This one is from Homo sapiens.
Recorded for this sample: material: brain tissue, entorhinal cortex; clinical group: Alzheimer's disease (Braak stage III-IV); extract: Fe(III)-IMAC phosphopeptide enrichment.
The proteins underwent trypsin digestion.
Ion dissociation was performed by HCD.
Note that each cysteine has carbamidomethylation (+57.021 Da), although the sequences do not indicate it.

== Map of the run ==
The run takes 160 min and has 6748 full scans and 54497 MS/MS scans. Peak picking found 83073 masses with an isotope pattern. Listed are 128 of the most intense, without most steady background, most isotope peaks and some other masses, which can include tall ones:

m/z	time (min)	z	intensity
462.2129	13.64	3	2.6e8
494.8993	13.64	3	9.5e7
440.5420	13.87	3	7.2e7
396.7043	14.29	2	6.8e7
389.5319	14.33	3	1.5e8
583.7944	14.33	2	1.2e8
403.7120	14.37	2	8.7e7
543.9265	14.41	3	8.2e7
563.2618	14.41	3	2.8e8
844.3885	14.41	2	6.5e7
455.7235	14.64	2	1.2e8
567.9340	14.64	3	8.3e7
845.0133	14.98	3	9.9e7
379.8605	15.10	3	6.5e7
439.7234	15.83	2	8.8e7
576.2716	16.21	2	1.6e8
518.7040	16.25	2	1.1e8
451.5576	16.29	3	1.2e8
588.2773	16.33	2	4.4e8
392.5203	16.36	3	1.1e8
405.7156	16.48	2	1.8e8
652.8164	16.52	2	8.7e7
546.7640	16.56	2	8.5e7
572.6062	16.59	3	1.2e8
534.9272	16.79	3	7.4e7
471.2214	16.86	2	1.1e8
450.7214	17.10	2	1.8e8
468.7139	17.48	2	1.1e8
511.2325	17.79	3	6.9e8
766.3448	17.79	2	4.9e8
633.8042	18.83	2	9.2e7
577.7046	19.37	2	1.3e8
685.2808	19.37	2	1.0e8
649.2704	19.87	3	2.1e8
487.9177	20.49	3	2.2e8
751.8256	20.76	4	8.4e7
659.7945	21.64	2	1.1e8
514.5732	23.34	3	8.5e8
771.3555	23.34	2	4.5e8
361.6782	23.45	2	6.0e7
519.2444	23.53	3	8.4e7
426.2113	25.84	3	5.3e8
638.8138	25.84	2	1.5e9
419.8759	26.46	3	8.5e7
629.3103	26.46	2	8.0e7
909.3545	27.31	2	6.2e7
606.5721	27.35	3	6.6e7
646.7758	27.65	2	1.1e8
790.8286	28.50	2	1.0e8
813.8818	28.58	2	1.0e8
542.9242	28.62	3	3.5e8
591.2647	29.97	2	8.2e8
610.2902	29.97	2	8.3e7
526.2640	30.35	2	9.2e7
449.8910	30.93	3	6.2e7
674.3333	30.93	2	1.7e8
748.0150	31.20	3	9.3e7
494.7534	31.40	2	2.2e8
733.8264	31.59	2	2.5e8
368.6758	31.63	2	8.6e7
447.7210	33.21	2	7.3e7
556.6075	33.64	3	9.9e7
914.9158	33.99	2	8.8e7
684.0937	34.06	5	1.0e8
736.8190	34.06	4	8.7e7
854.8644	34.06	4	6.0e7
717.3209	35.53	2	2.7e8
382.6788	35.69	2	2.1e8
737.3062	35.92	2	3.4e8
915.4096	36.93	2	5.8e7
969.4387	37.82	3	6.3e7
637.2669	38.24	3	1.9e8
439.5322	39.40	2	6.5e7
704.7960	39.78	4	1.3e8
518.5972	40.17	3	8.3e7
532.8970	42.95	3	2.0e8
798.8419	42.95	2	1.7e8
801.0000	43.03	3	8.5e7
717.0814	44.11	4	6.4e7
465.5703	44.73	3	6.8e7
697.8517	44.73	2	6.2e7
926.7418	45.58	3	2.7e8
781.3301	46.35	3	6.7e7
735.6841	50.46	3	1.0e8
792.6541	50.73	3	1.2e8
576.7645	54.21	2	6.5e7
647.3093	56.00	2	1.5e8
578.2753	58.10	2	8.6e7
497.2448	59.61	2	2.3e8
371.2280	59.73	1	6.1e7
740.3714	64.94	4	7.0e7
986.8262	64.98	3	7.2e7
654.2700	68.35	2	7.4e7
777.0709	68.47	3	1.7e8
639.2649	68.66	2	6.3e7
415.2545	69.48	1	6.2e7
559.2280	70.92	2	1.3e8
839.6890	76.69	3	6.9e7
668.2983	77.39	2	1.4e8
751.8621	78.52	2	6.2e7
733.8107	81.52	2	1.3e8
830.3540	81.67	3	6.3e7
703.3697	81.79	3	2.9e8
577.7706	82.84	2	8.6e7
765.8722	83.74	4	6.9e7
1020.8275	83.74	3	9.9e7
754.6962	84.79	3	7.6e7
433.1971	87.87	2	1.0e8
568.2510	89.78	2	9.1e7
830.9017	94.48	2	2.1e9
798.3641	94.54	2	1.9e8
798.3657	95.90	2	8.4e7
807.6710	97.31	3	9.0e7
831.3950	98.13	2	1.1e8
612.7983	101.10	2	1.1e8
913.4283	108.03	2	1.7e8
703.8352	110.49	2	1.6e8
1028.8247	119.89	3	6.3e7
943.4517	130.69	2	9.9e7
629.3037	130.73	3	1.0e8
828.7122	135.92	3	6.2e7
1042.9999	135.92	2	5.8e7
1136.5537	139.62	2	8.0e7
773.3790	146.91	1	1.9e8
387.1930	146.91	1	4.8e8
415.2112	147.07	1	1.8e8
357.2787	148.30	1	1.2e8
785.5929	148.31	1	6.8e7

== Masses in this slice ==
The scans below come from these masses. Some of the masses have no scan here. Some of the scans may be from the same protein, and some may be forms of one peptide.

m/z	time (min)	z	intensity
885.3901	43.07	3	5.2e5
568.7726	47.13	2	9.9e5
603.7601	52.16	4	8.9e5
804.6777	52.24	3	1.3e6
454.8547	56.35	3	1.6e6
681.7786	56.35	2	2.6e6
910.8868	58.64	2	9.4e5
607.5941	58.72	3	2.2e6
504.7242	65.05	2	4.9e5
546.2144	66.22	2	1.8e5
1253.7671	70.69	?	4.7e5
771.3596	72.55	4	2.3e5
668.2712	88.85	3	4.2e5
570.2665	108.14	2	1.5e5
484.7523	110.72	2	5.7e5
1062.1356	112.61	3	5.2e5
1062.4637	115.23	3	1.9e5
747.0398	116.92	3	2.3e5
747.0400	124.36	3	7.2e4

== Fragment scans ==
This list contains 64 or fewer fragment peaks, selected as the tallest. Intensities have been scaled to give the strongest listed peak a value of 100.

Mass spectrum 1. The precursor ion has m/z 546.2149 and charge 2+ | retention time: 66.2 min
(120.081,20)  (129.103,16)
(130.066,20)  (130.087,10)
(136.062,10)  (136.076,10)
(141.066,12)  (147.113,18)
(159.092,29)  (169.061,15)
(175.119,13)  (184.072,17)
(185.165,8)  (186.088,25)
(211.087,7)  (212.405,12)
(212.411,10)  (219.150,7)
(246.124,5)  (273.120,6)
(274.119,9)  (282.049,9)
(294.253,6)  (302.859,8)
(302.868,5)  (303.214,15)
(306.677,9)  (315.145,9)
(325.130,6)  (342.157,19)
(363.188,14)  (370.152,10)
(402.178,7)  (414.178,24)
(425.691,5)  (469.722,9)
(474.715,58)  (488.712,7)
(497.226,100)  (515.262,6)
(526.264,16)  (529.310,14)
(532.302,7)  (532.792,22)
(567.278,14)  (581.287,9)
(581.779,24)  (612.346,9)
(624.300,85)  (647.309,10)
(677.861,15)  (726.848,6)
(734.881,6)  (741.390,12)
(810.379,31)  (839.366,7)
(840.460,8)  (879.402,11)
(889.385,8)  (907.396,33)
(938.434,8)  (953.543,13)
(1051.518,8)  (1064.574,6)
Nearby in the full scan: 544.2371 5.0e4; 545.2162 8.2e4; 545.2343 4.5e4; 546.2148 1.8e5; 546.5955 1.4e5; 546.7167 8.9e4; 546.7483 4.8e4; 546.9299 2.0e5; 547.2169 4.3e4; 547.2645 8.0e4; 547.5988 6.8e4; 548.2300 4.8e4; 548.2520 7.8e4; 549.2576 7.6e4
Assignment: NS(ph)WGGFSEK (confidence 0.99)
Source protein: Atlastin-1 (ATL1, Q8WXF7)
Interpreted peaks:
  147.113 y1
  363.188 y3
  567.278 y5
  624.300 y6
  810.379 y7
  282.049 b2
  129.103 y1-H2O
  130.087 y1-NH3
  879.402 y8-H3PO4
  184.072 b2-H3PO4
  370.152 b3-H3PO4
  497.226 precursor-H3PO4(2+)
  120.081 imm. F
  159.092 imm. W

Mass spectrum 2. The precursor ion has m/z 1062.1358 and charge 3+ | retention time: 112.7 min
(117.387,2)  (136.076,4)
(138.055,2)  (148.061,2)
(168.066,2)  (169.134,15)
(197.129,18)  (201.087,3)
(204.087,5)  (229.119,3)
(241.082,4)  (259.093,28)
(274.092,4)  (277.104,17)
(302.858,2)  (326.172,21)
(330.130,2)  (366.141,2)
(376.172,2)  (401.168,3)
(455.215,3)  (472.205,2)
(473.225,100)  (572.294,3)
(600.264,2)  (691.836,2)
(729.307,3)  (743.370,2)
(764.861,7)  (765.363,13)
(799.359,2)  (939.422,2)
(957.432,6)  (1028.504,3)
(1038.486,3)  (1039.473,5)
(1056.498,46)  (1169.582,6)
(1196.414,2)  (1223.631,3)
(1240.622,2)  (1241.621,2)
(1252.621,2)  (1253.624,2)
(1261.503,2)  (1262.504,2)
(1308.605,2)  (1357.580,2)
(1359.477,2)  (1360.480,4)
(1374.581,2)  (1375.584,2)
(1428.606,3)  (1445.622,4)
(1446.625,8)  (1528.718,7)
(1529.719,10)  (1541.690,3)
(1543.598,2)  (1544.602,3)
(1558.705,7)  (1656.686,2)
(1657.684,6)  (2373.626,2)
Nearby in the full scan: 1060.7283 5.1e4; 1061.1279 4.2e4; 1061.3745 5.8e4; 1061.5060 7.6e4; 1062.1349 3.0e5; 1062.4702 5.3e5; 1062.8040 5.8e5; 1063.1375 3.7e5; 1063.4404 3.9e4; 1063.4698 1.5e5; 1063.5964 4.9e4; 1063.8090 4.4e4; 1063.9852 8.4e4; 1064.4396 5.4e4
Assignment: AEEAAQENAS(ph)DYLAIPSENKENSAVPVEE (confidence 0.99)
Source protein: Sodium channel regulatory subunit beta-3 (SCN3B, Q9NY72)
Interpreted peaks:
  148.061 y1
  277.104 y2
  376.172 y3
  473.225 y4
  572.294 y5
  1528.718 y14
  764.861 y14(2+)
  201.087 b2
  330.130 b3
  401.168 b4
  472.205 b5
  600.264 b6
  729.307 b7
  1196.414 b11
  1359.477 b12
  1543.598 b14
  1656.686 b15
  259.093 y2-H2O
  455.215 y4-H2O
  1261.503 b12-H3PO4
  1374.581 b13-H3PO4
  1445.622 b14-H3PO4
  1558.705 b15-H3PO4
  169.134 internal VP-CO
  197.129 internal VP
  229.119 internal VE
  326.172 internal PVE
  136.076 imm. Y
  765.363 y14(2+) M+1
  1262.504 b12-H3PO4 M+1
  1360.480 b12 M+1
  1375.584 b13-H3PO4 M+1
  1529.719 y14 M+1
  1544.602 b14 M+1

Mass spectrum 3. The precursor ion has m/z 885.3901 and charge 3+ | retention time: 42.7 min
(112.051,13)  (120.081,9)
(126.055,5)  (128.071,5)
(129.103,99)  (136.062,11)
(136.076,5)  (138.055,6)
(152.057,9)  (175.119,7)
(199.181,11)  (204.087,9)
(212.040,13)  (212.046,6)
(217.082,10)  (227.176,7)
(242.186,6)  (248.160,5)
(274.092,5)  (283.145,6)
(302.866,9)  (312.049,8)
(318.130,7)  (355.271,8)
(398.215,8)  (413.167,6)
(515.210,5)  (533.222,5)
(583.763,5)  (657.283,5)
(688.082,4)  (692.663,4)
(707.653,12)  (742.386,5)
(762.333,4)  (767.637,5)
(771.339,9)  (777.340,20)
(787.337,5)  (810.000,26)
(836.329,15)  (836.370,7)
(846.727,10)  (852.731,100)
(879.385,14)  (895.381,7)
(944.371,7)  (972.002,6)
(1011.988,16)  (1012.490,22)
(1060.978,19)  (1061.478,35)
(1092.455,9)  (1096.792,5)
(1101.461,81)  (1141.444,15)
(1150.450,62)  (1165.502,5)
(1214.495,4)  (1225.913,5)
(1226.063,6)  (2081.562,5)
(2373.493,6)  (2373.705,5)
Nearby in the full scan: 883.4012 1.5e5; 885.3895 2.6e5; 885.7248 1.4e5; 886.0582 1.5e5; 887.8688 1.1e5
Assignment: LLKPGEEPSEYT(ph)DEEDTKDHNK (confidence 0.75) or LLKPGEEPS(ph)EYTDEEDTKDHNK (confidence 0.10)
Source protein: Membrane-associated progesterone receptor component 2 (PGRMC2, O15173)
Interpreted peaks (best match):
  398.215 y3
  742.386 y6
  944.371 y15(2+)
  1150.450 y19(2+)
  1214.495 y20(2+)
  810.000 y20(3+)
  227.176 b2
  355.271 b3
  129.103 y1-H2O
  657.283 y11-H3PO4(2+)
  895.381 y15-H3PO4(2+)
  1101.461 y19-H3PO4(2+)
  1141.444 y19-H2O(2+)
  1165.502 y20-H3PO4(2+)
  199.181 a2
  852.731 precursor-H3PO4(3+)
  879.385 precursor-H2O(3+)
  413.167 internal PGEE
  136.076 imm. Y

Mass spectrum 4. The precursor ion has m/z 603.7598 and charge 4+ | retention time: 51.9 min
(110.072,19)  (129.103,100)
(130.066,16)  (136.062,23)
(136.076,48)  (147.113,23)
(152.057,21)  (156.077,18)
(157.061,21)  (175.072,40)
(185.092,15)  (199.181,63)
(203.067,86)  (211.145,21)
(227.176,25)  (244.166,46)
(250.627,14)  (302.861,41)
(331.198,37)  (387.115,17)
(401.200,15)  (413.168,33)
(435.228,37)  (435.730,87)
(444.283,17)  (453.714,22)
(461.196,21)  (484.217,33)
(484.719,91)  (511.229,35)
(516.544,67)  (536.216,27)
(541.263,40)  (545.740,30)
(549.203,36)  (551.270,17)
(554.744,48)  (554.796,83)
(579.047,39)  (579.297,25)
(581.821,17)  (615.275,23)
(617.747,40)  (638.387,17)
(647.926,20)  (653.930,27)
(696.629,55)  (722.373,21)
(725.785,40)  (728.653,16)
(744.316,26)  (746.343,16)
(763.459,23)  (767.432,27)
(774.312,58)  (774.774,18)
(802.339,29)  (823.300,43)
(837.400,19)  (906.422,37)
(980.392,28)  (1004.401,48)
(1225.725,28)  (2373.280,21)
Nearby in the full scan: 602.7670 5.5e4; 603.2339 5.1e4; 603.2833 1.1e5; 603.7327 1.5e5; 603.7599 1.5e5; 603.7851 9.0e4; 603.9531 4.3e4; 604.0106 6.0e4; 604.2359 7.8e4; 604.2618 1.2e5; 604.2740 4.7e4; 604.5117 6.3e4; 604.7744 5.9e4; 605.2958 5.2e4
Assignment: LLKPGEEPSEYT(ph)DEEDTKDH (confidence 0.99)
Source protein: Membrane-associated progesterone receptor component 2 (PGRMC2, O15173)
Interpreted peaks:
  156.077 y1
  250.627 y4(2+)
  615.275 y5
  744.316 y6
  774.774 y12(2+)
  823.300 y13(2+)
  549.203 y13(3+)
  227.176 b2
  638.387 b6
  767.432 b7
  536.216 y9-H3PO4(2+)
  617.747 y10-H3PO4(2+)
  725.785 y12-H3PO4(2+)
  774.312 y13-H3PO4(2+)
  980.392 y17-H3PO4(2+)
  199.181 a2
  413.168 internal PGEE
  110.072 imm. H
  136.076 imm. Y

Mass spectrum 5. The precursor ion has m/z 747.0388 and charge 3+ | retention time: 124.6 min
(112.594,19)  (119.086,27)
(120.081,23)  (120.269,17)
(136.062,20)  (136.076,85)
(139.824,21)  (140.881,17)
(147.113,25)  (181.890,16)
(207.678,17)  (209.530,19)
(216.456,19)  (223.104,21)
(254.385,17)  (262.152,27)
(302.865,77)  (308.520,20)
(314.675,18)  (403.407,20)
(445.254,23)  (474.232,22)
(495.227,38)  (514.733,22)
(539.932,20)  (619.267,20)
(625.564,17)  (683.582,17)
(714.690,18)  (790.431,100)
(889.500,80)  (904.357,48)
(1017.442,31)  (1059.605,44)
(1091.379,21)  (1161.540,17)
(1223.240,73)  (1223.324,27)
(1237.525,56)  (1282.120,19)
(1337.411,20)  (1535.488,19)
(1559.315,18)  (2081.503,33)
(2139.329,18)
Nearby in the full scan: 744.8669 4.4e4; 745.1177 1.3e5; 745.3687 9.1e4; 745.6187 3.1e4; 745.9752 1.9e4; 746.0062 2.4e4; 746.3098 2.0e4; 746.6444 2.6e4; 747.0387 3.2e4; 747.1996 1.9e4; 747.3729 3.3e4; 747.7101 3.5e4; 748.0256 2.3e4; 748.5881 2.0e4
Assignment: VGS(ph)HITGGDIYGIVSENSLIK (confidence 0.50) or VGSHIT(ph)GGDIYGIVSENSLIK (confidence 0.40)
Source protein: V-type proton ATPase catalytic subunit A (ATP6V1A, P38606)
Interpreted peaks (best match):
  147.113 y1
  790.431 y7
  889.500 y8
  445.254 y8(2+)
  1059.605 y10
  904.357 b9
  1017.442 b10
  1237.525 b12
  619.267 b12(2+)
  136.076 imm. Y

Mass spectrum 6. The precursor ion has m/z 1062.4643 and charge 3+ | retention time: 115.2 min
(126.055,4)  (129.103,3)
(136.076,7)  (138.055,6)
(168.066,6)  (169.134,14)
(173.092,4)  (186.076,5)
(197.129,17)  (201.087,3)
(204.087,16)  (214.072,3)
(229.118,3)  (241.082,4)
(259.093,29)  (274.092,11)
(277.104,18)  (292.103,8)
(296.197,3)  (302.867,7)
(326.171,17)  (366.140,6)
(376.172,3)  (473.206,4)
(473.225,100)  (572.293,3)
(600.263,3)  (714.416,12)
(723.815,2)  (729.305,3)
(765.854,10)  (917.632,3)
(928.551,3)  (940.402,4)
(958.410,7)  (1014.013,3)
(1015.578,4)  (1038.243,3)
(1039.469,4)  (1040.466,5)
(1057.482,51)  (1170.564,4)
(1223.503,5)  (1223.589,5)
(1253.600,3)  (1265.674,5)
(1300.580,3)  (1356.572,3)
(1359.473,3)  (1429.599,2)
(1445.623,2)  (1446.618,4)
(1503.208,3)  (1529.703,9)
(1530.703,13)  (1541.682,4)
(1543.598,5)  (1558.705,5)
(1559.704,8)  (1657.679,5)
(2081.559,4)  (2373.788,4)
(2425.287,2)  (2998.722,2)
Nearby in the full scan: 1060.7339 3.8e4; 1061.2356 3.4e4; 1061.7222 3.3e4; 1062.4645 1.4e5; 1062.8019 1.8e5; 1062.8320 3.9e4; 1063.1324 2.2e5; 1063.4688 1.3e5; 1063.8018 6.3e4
Assignment: AEEAAQENAS(ph)DYLAIPSENKEN(deam)SAVPVEE (confidence 0.50) or AEEAAQENAS(ph)DYLAIPSEN(deam)KENSAVPVEE (confidence 0.40)
Source protein: Sodium channel regulatory subunit beta-3 (SCN3B, Q9NY72)
Interpreted peaks (best match):
  277.104 y2
  376.172 y3
  473.225 y4
  572.293 y5
  1529.703 y14
  201.087 b2
  600.263 b6
  729.305 b7
  1359.473 b12
  1543.598 b14
  259.093 y2-H2O
  1445.623 b14-H3PO4
  1558.705 b15-H3PO4
  1057.482 b20-H3PO4(2+)
  1446.618 b27-NH3(2+)
  173.092 a2
  169.134 internal VP-CO
  197.129 internal VP
  229.118 internal VE
  296.197 internal VPV
  326.171 internal PVE
  136.076 imm. Y
  1530.703 y14 M+1
  1559.704 b15-H3PO4 M+1

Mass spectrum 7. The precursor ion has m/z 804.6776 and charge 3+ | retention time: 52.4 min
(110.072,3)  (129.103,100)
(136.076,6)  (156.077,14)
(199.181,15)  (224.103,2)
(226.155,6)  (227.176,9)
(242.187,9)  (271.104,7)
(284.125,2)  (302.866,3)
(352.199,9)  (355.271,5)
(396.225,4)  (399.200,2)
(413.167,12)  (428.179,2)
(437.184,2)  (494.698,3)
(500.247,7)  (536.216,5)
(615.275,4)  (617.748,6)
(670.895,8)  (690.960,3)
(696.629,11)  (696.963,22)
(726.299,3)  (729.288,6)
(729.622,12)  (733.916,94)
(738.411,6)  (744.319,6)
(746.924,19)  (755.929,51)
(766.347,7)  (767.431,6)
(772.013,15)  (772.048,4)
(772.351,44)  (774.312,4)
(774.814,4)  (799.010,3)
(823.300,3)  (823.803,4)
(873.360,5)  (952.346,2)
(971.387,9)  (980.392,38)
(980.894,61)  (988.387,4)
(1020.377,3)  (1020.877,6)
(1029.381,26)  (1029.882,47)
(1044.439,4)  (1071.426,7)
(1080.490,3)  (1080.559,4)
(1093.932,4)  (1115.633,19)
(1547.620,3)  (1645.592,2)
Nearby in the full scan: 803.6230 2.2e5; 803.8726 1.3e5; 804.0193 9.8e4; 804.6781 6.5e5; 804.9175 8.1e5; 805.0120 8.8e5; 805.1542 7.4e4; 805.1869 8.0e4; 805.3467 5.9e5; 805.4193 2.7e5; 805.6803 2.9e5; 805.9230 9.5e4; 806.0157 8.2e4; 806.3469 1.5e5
The same neutral mass as scan 4, at another charge. Shared peaks include scan 4's b2, b7, y1, y5, y6 and y13(2+).
Assignment: LLKPGEEPSEYT(ph)DEEDTKDH (confidence 0.99)
Source protein: Membrane-associated progesterone receptor component 2 (PGRMC2, O15173)
Interpreted peaks:
  156.077 y1
  271.104 y2
  399.200 y3
  500.247 y4
  615.275 y5
  744.319 y6
  873.360 y7
  437.184 y7(2+)
  988.387 y8
  494.698 y8(2+)
  1645.592 y13
  823.300 y13(2+)
  952.346 y15(2+)
  1029.381 y17(2+)
  729.288 y18(3+)
  227.176 b2
  355.271 b3
  767.431 b7
  1080.559 b10
  428.179 y7-H2O(2+)
  1071.426 y9-H3PO4
  536.216 y9-H3PO4(2+)
  617.748 y10-H3PO4(2+)
  1547.620 y13-H3PO4
  774.312 y13-H3PO4(2+)
  980.392 y17-H3PO4(2+)
  1020.377 y17-H2O(2+)
  1020.877 y17-NH3(2+)
  1044.439 y18-H3PO4(2+)
  199.181 a2
  772.013 precursor-H3PO4(3+)
  284.125 internal PGE
  413.167 internal PGEE
  110.072 imm. H
  136.076 imm. Y
  729.622 y18(3+) M+1
  774.814 y13-H3PO4(2+) M+1
  823.803 y13(2+) M+1
  980.894 y17-H3PO4(2+) M+1
  1029.882 y17(2+) M+1

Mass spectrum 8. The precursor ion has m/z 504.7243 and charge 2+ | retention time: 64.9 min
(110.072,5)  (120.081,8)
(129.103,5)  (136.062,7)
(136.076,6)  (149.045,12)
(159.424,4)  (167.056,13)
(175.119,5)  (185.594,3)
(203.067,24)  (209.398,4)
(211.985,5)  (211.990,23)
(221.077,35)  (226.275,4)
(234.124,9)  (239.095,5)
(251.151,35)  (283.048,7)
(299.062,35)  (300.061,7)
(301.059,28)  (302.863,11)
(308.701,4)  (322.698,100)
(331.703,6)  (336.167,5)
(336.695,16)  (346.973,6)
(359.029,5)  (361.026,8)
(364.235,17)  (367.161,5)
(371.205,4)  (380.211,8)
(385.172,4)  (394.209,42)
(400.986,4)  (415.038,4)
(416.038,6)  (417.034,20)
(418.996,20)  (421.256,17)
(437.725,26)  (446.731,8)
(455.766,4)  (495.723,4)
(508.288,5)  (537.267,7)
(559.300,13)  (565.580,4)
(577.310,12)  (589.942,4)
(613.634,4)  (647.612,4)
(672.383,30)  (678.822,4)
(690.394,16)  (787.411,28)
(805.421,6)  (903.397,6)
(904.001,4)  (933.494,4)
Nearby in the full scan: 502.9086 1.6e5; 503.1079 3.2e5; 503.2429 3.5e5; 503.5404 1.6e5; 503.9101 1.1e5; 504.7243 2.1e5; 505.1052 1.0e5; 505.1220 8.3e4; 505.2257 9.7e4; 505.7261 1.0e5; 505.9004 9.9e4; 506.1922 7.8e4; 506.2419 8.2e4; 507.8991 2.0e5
Assignment: LHLGSS(ph)LDS (confidence 0.95)
Source protein: Calcium/calmodulin-dependent protein kinase type 1D (CAMK1D, Q8IU85)
Interpreted peaks:
  221.077 y2
  251.151 b2
  364.235 b3
  421.256 b4
  508.288 b5
  903.397 b8
  203.067 y2-H2O
  577.310 b6-H3PO4
  690.394 b7-H3PO4
  805.421 b8-H3PO4
  495.723 precursor-H2O(2+)
  110.072 imm. H

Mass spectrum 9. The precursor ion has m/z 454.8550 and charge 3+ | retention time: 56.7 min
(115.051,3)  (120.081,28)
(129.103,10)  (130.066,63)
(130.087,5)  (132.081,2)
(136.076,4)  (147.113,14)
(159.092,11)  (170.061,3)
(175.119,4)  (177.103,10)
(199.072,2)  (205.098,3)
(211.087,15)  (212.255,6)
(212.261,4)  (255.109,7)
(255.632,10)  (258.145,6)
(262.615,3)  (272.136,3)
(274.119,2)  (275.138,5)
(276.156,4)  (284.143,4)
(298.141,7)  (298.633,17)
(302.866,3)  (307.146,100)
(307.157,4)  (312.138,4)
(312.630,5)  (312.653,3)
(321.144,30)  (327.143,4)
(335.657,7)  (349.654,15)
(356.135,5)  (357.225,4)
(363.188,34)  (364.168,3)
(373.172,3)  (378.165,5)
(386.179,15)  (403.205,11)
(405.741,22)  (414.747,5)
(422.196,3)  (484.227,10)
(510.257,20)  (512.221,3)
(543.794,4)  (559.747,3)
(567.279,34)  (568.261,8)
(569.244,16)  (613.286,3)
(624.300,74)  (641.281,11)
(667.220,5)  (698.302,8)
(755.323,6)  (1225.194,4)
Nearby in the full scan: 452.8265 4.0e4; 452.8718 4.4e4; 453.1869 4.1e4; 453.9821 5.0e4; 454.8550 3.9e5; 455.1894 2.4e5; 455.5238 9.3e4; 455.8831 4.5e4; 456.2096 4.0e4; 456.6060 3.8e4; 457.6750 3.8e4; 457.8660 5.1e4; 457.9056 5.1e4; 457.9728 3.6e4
Relative to scan 1, the neutral mass is about 271.13 Da heavier. The peaks in common include scan 1's y1, y3, y5 and y6.
Assignment: DRNS(ph)WGGFSEK (confidence 0.99)
Source protein: Atlastin-1 (ATL1, Q8WXF7)
Interpreted peaks:
  147.113 y1
  276.156 y2
  363.188 y3
  510.257 y4
  255.632 y4(2+)
  567.279 y5
  284.143 y5(2+)
  624.300 y6
  312.653 y6(2+)
  272.136 b2
  386.179 b3
  129.103 y1-H2O
  130.087 y1-NH3
  258.145 y2-H2O
  275.138 y5-H2O(2+)
  255.109 b2-NH3
  641.281 b5-H3PO4
  321.144 b5-H3PO4(2+)
  698.302 b6-H3PO4
  349.654 b6-H3PO4(2+)
  755.323 b7-H3PO4
  378.165 b7-H3PO4(2+)
  422.196 precursor-H3PO4(3+)
  115.051 internal GG
  177.103 internal GF-CO
  205.098 internal GF
  120.081 imm. F
  159.092 imm. W

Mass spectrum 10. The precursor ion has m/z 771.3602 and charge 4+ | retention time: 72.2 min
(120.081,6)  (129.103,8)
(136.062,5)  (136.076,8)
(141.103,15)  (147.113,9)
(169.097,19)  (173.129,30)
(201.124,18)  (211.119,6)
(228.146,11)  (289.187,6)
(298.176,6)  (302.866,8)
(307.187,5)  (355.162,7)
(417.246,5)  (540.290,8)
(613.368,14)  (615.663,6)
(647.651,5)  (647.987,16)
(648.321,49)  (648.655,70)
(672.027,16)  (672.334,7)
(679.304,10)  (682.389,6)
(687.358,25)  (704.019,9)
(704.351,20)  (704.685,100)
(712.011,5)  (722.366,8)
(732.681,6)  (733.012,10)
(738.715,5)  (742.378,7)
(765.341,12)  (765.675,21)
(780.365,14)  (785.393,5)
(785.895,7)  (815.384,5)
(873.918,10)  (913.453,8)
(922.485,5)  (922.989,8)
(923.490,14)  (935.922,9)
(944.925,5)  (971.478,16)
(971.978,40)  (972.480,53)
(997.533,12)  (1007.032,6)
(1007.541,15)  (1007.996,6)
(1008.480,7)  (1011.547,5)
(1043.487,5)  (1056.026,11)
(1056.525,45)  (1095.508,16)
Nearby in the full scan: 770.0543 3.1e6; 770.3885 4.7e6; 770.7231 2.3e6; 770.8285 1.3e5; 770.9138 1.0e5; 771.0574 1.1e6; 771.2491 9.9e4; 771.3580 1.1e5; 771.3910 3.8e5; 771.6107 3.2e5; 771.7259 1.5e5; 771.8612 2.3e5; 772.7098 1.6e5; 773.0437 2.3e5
Assignment: ARPSQFPEQSSSAQQN(deam)GSVSDIS(ph)PVQAAK (confidence 0.85)
Source protein: Isoform 4 of Kinesin-like protein KIF2A (KIF2A, O00139-4) (or a close relative)
Interpreted peaks:
  147.113 y1
  289.187 y3
  417.246 y4
  613.368 y6
  307.187 y6(2+)
  780.365 y7
  1008.480 y9
  1095.508 y10
  228.146 b2
  540.290 b5
  687.358 b6
  913.453 b8
  815.384 b15(2+)
  944.925 b18(2+)
  129.103 y1-H2O
  201.124 y2-NH3
  682.389 y7-H3PO4
  997.533 y10-H3PO4
  742.378 y15-H3PO4(2+)
  211.119 b2-NH3
  935.922 b18-H2O(2+)
  355.162 internal PEQ
  120.081 imm. F

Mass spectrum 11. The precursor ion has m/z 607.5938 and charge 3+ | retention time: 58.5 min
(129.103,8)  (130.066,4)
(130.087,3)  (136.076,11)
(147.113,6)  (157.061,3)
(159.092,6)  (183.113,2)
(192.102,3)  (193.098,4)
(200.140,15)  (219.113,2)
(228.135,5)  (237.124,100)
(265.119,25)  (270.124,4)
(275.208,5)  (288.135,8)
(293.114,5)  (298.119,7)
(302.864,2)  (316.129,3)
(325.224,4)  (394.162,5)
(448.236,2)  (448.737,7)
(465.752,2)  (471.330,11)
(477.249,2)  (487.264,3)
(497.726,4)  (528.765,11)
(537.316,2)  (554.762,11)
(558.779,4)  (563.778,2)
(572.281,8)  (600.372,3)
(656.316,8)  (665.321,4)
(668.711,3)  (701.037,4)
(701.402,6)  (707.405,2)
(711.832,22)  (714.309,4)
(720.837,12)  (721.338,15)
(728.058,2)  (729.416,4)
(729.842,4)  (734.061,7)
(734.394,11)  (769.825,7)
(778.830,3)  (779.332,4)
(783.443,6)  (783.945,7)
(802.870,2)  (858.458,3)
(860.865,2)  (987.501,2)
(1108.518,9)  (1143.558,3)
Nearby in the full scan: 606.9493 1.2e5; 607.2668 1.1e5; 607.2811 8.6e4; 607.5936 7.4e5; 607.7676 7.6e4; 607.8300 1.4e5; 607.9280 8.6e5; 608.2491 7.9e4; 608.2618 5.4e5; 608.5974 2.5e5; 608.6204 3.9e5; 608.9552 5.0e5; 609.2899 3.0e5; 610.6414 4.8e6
Assignment: TYEWSS(ph)EEEEPVKK (confidence 0.90) or TYEWS(ph)SEEEEPVKK (confidence 0.10)
Source protein: Atlastin-1 (ATL1, Q8WXF7)
Interpreted peaks (best match):
  147.113 y1
  275.208 y2
  471.330 y4
  600.372 y5
  729.416 y6
  858.458 y7
  987.501 y8
  714.309 y11(2+)
  778.830 y12(2+)
  265.119 b2
  394.162 b3
  129.103 y1-H2O
  130.087 y1-NH3
  528.765 y9-H3PO4(2+)
  1143.558 y10-H3PO4
  572.281 y10-H3PO4(2+)
  665.321 y11-H3PO4(2+)
  729.842 y12-H3PO4(2+)
  769.825 y12-H2O(2+)
  237.124 a2
  288.135 internal EW-CO
  293.114 internal YE
  298.119 internal EW-H2O
  316.129 internal EW
  325.224 internal PVK
  136.076 imm. Y
  159.092 imm. W
  779.332 y12(2+) M+1

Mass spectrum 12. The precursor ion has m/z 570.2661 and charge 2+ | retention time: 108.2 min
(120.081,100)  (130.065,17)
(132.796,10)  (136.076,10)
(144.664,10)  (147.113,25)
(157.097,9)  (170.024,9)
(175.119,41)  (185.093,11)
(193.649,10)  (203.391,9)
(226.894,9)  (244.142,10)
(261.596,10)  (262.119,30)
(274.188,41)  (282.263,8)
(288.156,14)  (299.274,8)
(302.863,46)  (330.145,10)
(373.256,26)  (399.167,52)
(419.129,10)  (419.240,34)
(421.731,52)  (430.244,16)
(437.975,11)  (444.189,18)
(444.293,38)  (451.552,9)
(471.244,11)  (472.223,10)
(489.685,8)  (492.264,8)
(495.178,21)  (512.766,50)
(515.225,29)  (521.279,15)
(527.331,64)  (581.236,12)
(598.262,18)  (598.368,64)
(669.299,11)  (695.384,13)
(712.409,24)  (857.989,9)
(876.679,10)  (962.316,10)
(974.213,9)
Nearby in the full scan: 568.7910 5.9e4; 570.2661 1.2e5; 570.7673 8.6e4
Assignment: (pyro)-QAFNAT(ph)AVVR (confidence 0.99)
Source protein: Calcium/calmodulin-dependent protein kinase type 1D (CAMK1D, Q8IU85) (or a close relative)
Interpreted peaks:
  175.119 y1
  274.188 y2
  373.256 y3
  444.293 y4
  330.145 b3
  444.189 b4
  515.225 b5
  527.331 y5-H3PO4
  598.368 y6-H3PO4
  712.409 y7-H3PO4
  430.244 y8-H3PO4(2+)
  598.262 b6-H3PO4
  669.299 b7-H3PO4
  521.279 precursor-H3PO4(2+)
  262.119 internal FN
  120.081 imm. F

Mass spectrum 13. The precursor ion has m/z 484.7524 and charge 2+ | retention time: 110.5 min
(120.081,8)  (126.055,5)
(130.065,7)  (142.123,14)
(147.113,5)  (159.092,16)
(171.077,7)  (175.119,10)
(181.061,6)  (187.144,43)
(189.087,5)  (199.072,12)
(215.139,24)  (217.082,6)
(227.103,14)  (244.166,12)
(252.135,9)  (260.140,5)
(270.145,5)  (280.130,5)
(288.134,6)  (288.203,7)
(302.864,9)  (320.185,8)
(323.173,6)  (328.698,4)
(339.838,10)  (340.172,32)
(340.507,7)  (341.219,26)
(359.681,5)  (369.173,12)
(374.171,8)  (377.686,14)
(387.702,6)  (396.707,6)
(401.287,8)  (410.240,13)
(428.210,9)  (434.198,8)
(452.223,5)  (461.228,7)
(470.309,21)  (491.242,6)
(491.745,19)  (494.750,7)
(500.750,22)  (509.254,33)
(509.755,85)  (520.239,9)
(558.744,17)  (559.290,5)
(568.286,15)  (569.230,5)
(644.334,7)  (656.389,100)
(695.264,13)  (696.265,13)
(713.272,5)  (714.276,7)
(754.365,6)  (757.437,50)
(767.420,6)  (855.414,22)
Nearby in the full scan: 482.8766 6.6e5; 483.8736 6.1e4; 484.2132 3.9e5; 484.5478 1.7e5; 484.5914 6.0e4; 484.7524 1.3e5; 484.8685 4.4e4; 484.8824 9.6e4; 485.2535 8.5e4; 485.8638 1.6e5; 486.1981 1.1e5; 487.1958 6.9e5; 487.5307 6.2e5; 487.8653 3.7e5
Assignment: ITWS(ph)IIR (confidence 0.99)
Source protein: V-type proton ATPase catalytic subunit A (ATP6V1A, P38606)
Interpreted peaks:
  175.119 y1
  288.203 y2
  401.287 y3
  568.286 y4
  754.365 y5
  377.686 y5(2+)
  855.414 y6
  428.210 y6(2+)
  215.139 b2
  470.309 y4-H3PO4
  656.389 y5-H3PO4
  328.698 y5-H3PO4(2+)
  369.173 y5-NH3(2+)
  757.437 y6-H3PO4
  187.144 a2
  159.092 imm. W

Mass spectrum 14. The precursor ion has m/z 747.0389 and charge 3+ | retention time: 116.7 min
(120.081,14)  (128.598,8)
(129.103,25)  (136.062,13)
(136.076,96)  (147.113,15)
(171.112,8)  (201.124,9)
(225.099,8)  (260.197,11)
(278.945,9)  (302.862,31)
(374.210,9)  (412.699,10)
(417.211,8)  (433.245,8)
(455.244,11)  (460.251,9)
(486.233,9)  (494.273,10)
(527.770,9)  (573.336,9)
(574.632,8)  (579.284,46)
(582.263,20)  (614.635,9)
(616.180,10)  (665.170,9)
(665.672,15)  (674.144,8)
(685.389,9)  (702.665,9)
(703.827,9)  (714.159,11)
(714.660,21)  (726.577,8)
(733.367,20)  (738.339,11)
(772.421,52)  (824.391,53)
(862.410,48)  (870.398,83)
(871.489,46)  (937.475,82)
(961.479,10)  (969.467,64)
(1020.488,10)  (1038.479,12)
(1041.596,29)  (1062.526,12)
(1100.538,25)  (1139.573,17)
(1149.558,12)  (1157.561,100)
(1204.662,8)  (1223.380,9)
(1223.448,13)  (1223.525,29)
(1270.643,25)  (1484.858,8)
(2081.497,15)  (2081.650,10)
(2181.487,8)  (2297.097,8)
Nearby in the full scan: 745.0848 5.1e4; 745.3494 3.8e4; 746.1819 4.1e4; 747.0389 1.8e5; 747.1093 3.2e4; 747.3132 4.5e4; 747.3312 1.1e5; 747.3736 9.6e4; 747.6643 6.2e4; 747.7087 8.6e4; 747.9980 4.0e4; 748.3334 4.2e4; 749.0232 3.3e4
Assignment: VGSHITGGDIYGIVSENS(ph)LIK (confidence 0.95)
Source protein: V-type proton ATPase catalytic subunit A (ATP6V1A, P38606)
Interpreted peaks:
  147.113 y1
  260.197 y2
  870.398 y7
  969.467 y8
  1139.573 y10
  494.273 b5
  824.391 b9
  412.699 b9(2+)
  937.475 b10
  1100.538 b11
  1157.561 b12
  579.284 b12(2+)
  1270.643 b13
  685.389 y6-H3PO4
  772.421 y7-H3PO4
  871.489 y8-H3PO4
  1041.596 y10-H3PO4
  1204.662 y11-H3PO4
  129.103 a2
  171.112 internal GI
  225.099 internal SH
  433.245 internal YGIV
  136.076 imm. Y

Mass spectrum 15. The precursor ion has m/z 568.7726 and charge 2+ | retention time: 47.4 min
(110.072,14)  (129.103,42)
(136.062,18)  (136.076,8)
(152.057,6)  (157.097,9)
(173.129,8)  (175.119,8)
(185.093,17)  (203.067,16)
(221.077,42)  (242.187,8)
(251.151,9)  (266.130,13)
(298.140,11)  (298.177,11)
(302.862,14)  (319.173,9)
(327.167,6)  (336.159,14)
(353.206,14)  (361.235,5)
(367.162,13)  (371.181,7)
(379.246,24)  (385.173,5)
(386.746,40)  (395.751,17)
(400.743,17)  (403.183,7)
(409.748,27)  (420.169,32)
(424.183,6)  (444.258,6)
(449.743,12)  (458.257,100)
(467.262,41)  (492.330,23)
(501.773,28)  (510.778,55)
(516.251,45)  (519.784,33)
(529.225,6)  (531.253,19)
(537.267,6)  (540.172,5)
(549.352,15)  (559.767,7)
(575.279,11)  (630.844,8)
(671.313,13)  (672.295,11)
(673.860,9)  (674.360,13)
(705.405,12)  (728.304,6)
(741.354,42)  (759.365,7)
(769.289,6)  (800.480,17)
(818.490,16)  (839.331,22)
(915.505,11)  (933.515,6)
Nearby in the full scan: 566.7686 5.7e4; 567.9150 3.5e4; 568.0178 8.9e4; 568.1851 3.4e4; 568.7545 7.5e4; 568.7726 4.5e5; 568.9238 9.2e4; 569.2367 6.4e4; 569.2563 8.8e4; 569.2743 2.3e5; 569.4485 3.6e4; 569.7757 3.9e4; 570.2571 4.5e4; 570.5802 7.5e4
Relative to scan 8, the neutral mass is about 128.10 Da heavier. Recurring here: that scan's y2. Shifted by that mass: scan 8's b2 to 379.246 (b3 here), b3 to 492.330 (b4 here), b4 to 549.352 (b5 here).
Assignment: KLHLGSS(ph)LDS (confidence 0.50) or KLHLGS(ph)SLDS (confidence 0.45)
Source protein: Calcium/calmodulin-dependent protein kinase type 1D (CAMK1D, Q8IU85)
Interpreted peaks (best match):
  221.077 y2
  242.187 b2
  379.246 b3
  492.330 b4
  549.352 b5
  516.251 b9(2+)
  203.067 y2-H2O
  403.183 y4-H3PO4
  361.235 b3-H2O
  705.405 b7-H3PO4
  353.206 b7-H3PO4(2+)
  818.490 b8-H3PO4
  409.748 b8-H3PO4(2+)
  933.515 b9-H3PO4
  467.262 b9-H3PO4(2+)
  519.784 precursor-H3PO4(2+)
  559.767 precursor-H2O(2+)
  110.072 imm. H

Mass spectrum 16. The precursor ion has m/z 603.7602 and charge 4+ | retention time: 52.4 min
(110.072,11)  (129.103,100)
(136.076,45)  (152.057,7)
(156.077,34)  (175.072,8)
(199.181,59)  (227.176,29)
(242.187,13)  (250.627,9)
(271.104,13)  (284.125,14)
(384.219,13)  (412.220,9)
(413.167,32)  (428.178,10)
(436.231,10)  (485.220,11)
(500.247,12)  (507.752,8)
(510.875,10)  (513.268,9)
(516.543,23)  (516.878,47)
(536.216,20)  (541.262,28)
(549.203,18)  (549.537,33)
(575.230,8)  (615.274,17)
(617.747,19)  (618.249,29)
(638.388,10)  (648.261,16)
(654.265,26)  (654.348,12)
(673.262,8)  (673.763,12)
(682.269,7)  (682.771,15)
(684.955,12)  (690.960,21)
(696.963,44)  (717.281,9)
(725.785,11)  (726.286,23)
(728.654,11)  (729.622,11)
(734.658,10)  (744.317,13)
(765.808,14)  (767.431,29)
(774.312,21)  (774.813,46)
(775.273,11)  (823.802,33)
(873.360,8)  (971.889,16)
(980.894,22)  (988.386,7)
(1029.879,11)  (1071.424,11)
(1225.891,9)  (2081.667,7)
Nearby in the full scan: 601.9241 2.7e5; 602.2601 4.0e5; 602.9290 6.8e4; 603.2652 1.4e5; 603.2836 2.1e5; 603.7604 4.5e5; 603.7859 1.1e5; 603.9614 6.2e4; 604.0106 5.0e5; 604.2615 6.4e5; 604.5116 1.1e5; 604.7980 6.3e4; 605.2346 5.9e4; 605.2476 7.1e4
The same neutral mass as scan 7, in a different charge state and at about the same time. Shared peaks include that scan's b7, y1, y2, y4, y5, y6, y7 and y8.
Assignment: LLKPGEEPSEYT(ph)DEEDTKDH (confidence 0.99)
Source protein: Membrane-associated progesterone receptor component 2 (PGRMC2, O15173)
Interpreted peaks:
  156.077 y1
  271.104 y2
  500.247 y4
  250.627 y4(2+)
  615.274 y5
  744.317 y6
  873.360 y7
  988.386 y8
  549.203 y13(3+)
  227.176 b2
  638.388 b6
  767.431 b7
  384.219 b7(2+)
  428.178 y7-H2O(2+)
  1071.424 y9-H3PO4
  536.216 y9-H3PO4(2+)
  617.747 y10-H3PO4(2+)
  682.269 y11-H3PO4(2+)
  725.785 y12-H3PO4(2+)
  774.312 y13-H3PO4(2+)
  199.181 a2
  284.125 internal PGE
  412.220 internal KPGE
  413.167 internal PGEE
  110.072 imm. H
  136.076 imm. Y
  549.537 y13(3+) M+1
  618.249 y10-H3PO4(2+) M+1

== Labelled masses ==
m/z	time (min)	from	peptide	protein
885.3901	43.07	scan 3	LLKPGEEPSEYT(ph)DEEDTKDHNK (site uncertain)	PGRMC2
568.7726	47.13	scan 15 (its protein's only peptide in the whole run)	KLHLGSS(ph)LDS (site uncertain)	CAMK1D (rests on one peptide)
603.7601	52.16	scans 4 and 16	LLKPGEEPSEYT(ph)DEEDTKDH	PGRMC2
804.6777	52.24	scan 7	LLKPGEEPSEYT(ph)DEEDTKDH	PGRMC2
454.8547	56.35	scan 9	DRNS(ph)WGGFSEK	ATL1
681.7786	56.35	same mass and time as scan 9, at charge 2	DRNS(ph)WGGFSEK	ATL1
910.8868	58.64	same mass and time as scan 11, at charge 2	TYEWSS(ph)EEEEPVKK (site uncertain)	ATL1
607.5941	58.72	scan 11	TYEWSS(ph)EEEEPVKK (site uncertain)	ATL1
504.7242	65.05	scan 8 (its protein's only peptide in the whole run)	LHLGSS(ph)LDS	CAMK1D (rests on one peptide)
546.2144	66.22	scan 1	NS(ph)WGGFSEK	ATL1
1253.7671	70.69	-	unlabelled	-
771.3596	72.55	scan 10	ARPSQFPEQSSSAQQN(deam)GSVSDIS(ph)PVQAAK	KIF2A (or a close relative)
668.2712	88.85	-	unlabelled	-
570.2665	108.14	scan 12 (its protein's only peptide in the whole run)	(pyro)-QAFNAT(ph)AVVR	CAMK1D (or a close relative) (rests on one peptide)
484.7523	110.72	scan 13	ITWS(ph)IIR	ATP6V1A
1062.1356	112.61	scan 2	AEEAAQENAS(ph)DYLAIPSENKENSAVPVEE	SCN3B
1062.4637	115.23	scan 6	AEEAAQENAS(ph)DYLAIPSENKEN(deam)SAVPVEE (uncertain)	SCN3B
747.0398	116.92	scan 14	VGSHITGGDIYGIVSENS(ph)LIK	ATP6V1A
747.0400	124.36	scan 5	VGS(ph)HITGGDIYGIVSENSLIK (site uncertain)	ATP6V1A

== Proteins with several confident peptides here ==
- Scans 1, 9 and 11: 3 peptides of Atlastin-1 (ATL1, Q8WXF7). These scans cover residues 7-31 of its 558 residues.
- Scans 3, 4, 7 and 16: 2 peptides of Membrane-associated progesterone receptor component 2 (PGRMC2, O15173). These scans cover residues 200-221 of its 223 residues.
- Scans 5, 13 and 14: 2 peptides of V-type proton ATPase catalytic subunit A (ATP6V1A, P38606). These scans cover residues 143-163 and 565-571 of its 617 residues.
- Scans 8, 12 and 15: 3 peptides of Calcium/calmodulin-dependent protein kinase type 1D (CAMK1D, Q8IU85). These scans cover residues 308-317 and 321-330 of its 385 residues. 1 of the peptides could also come from a close relative.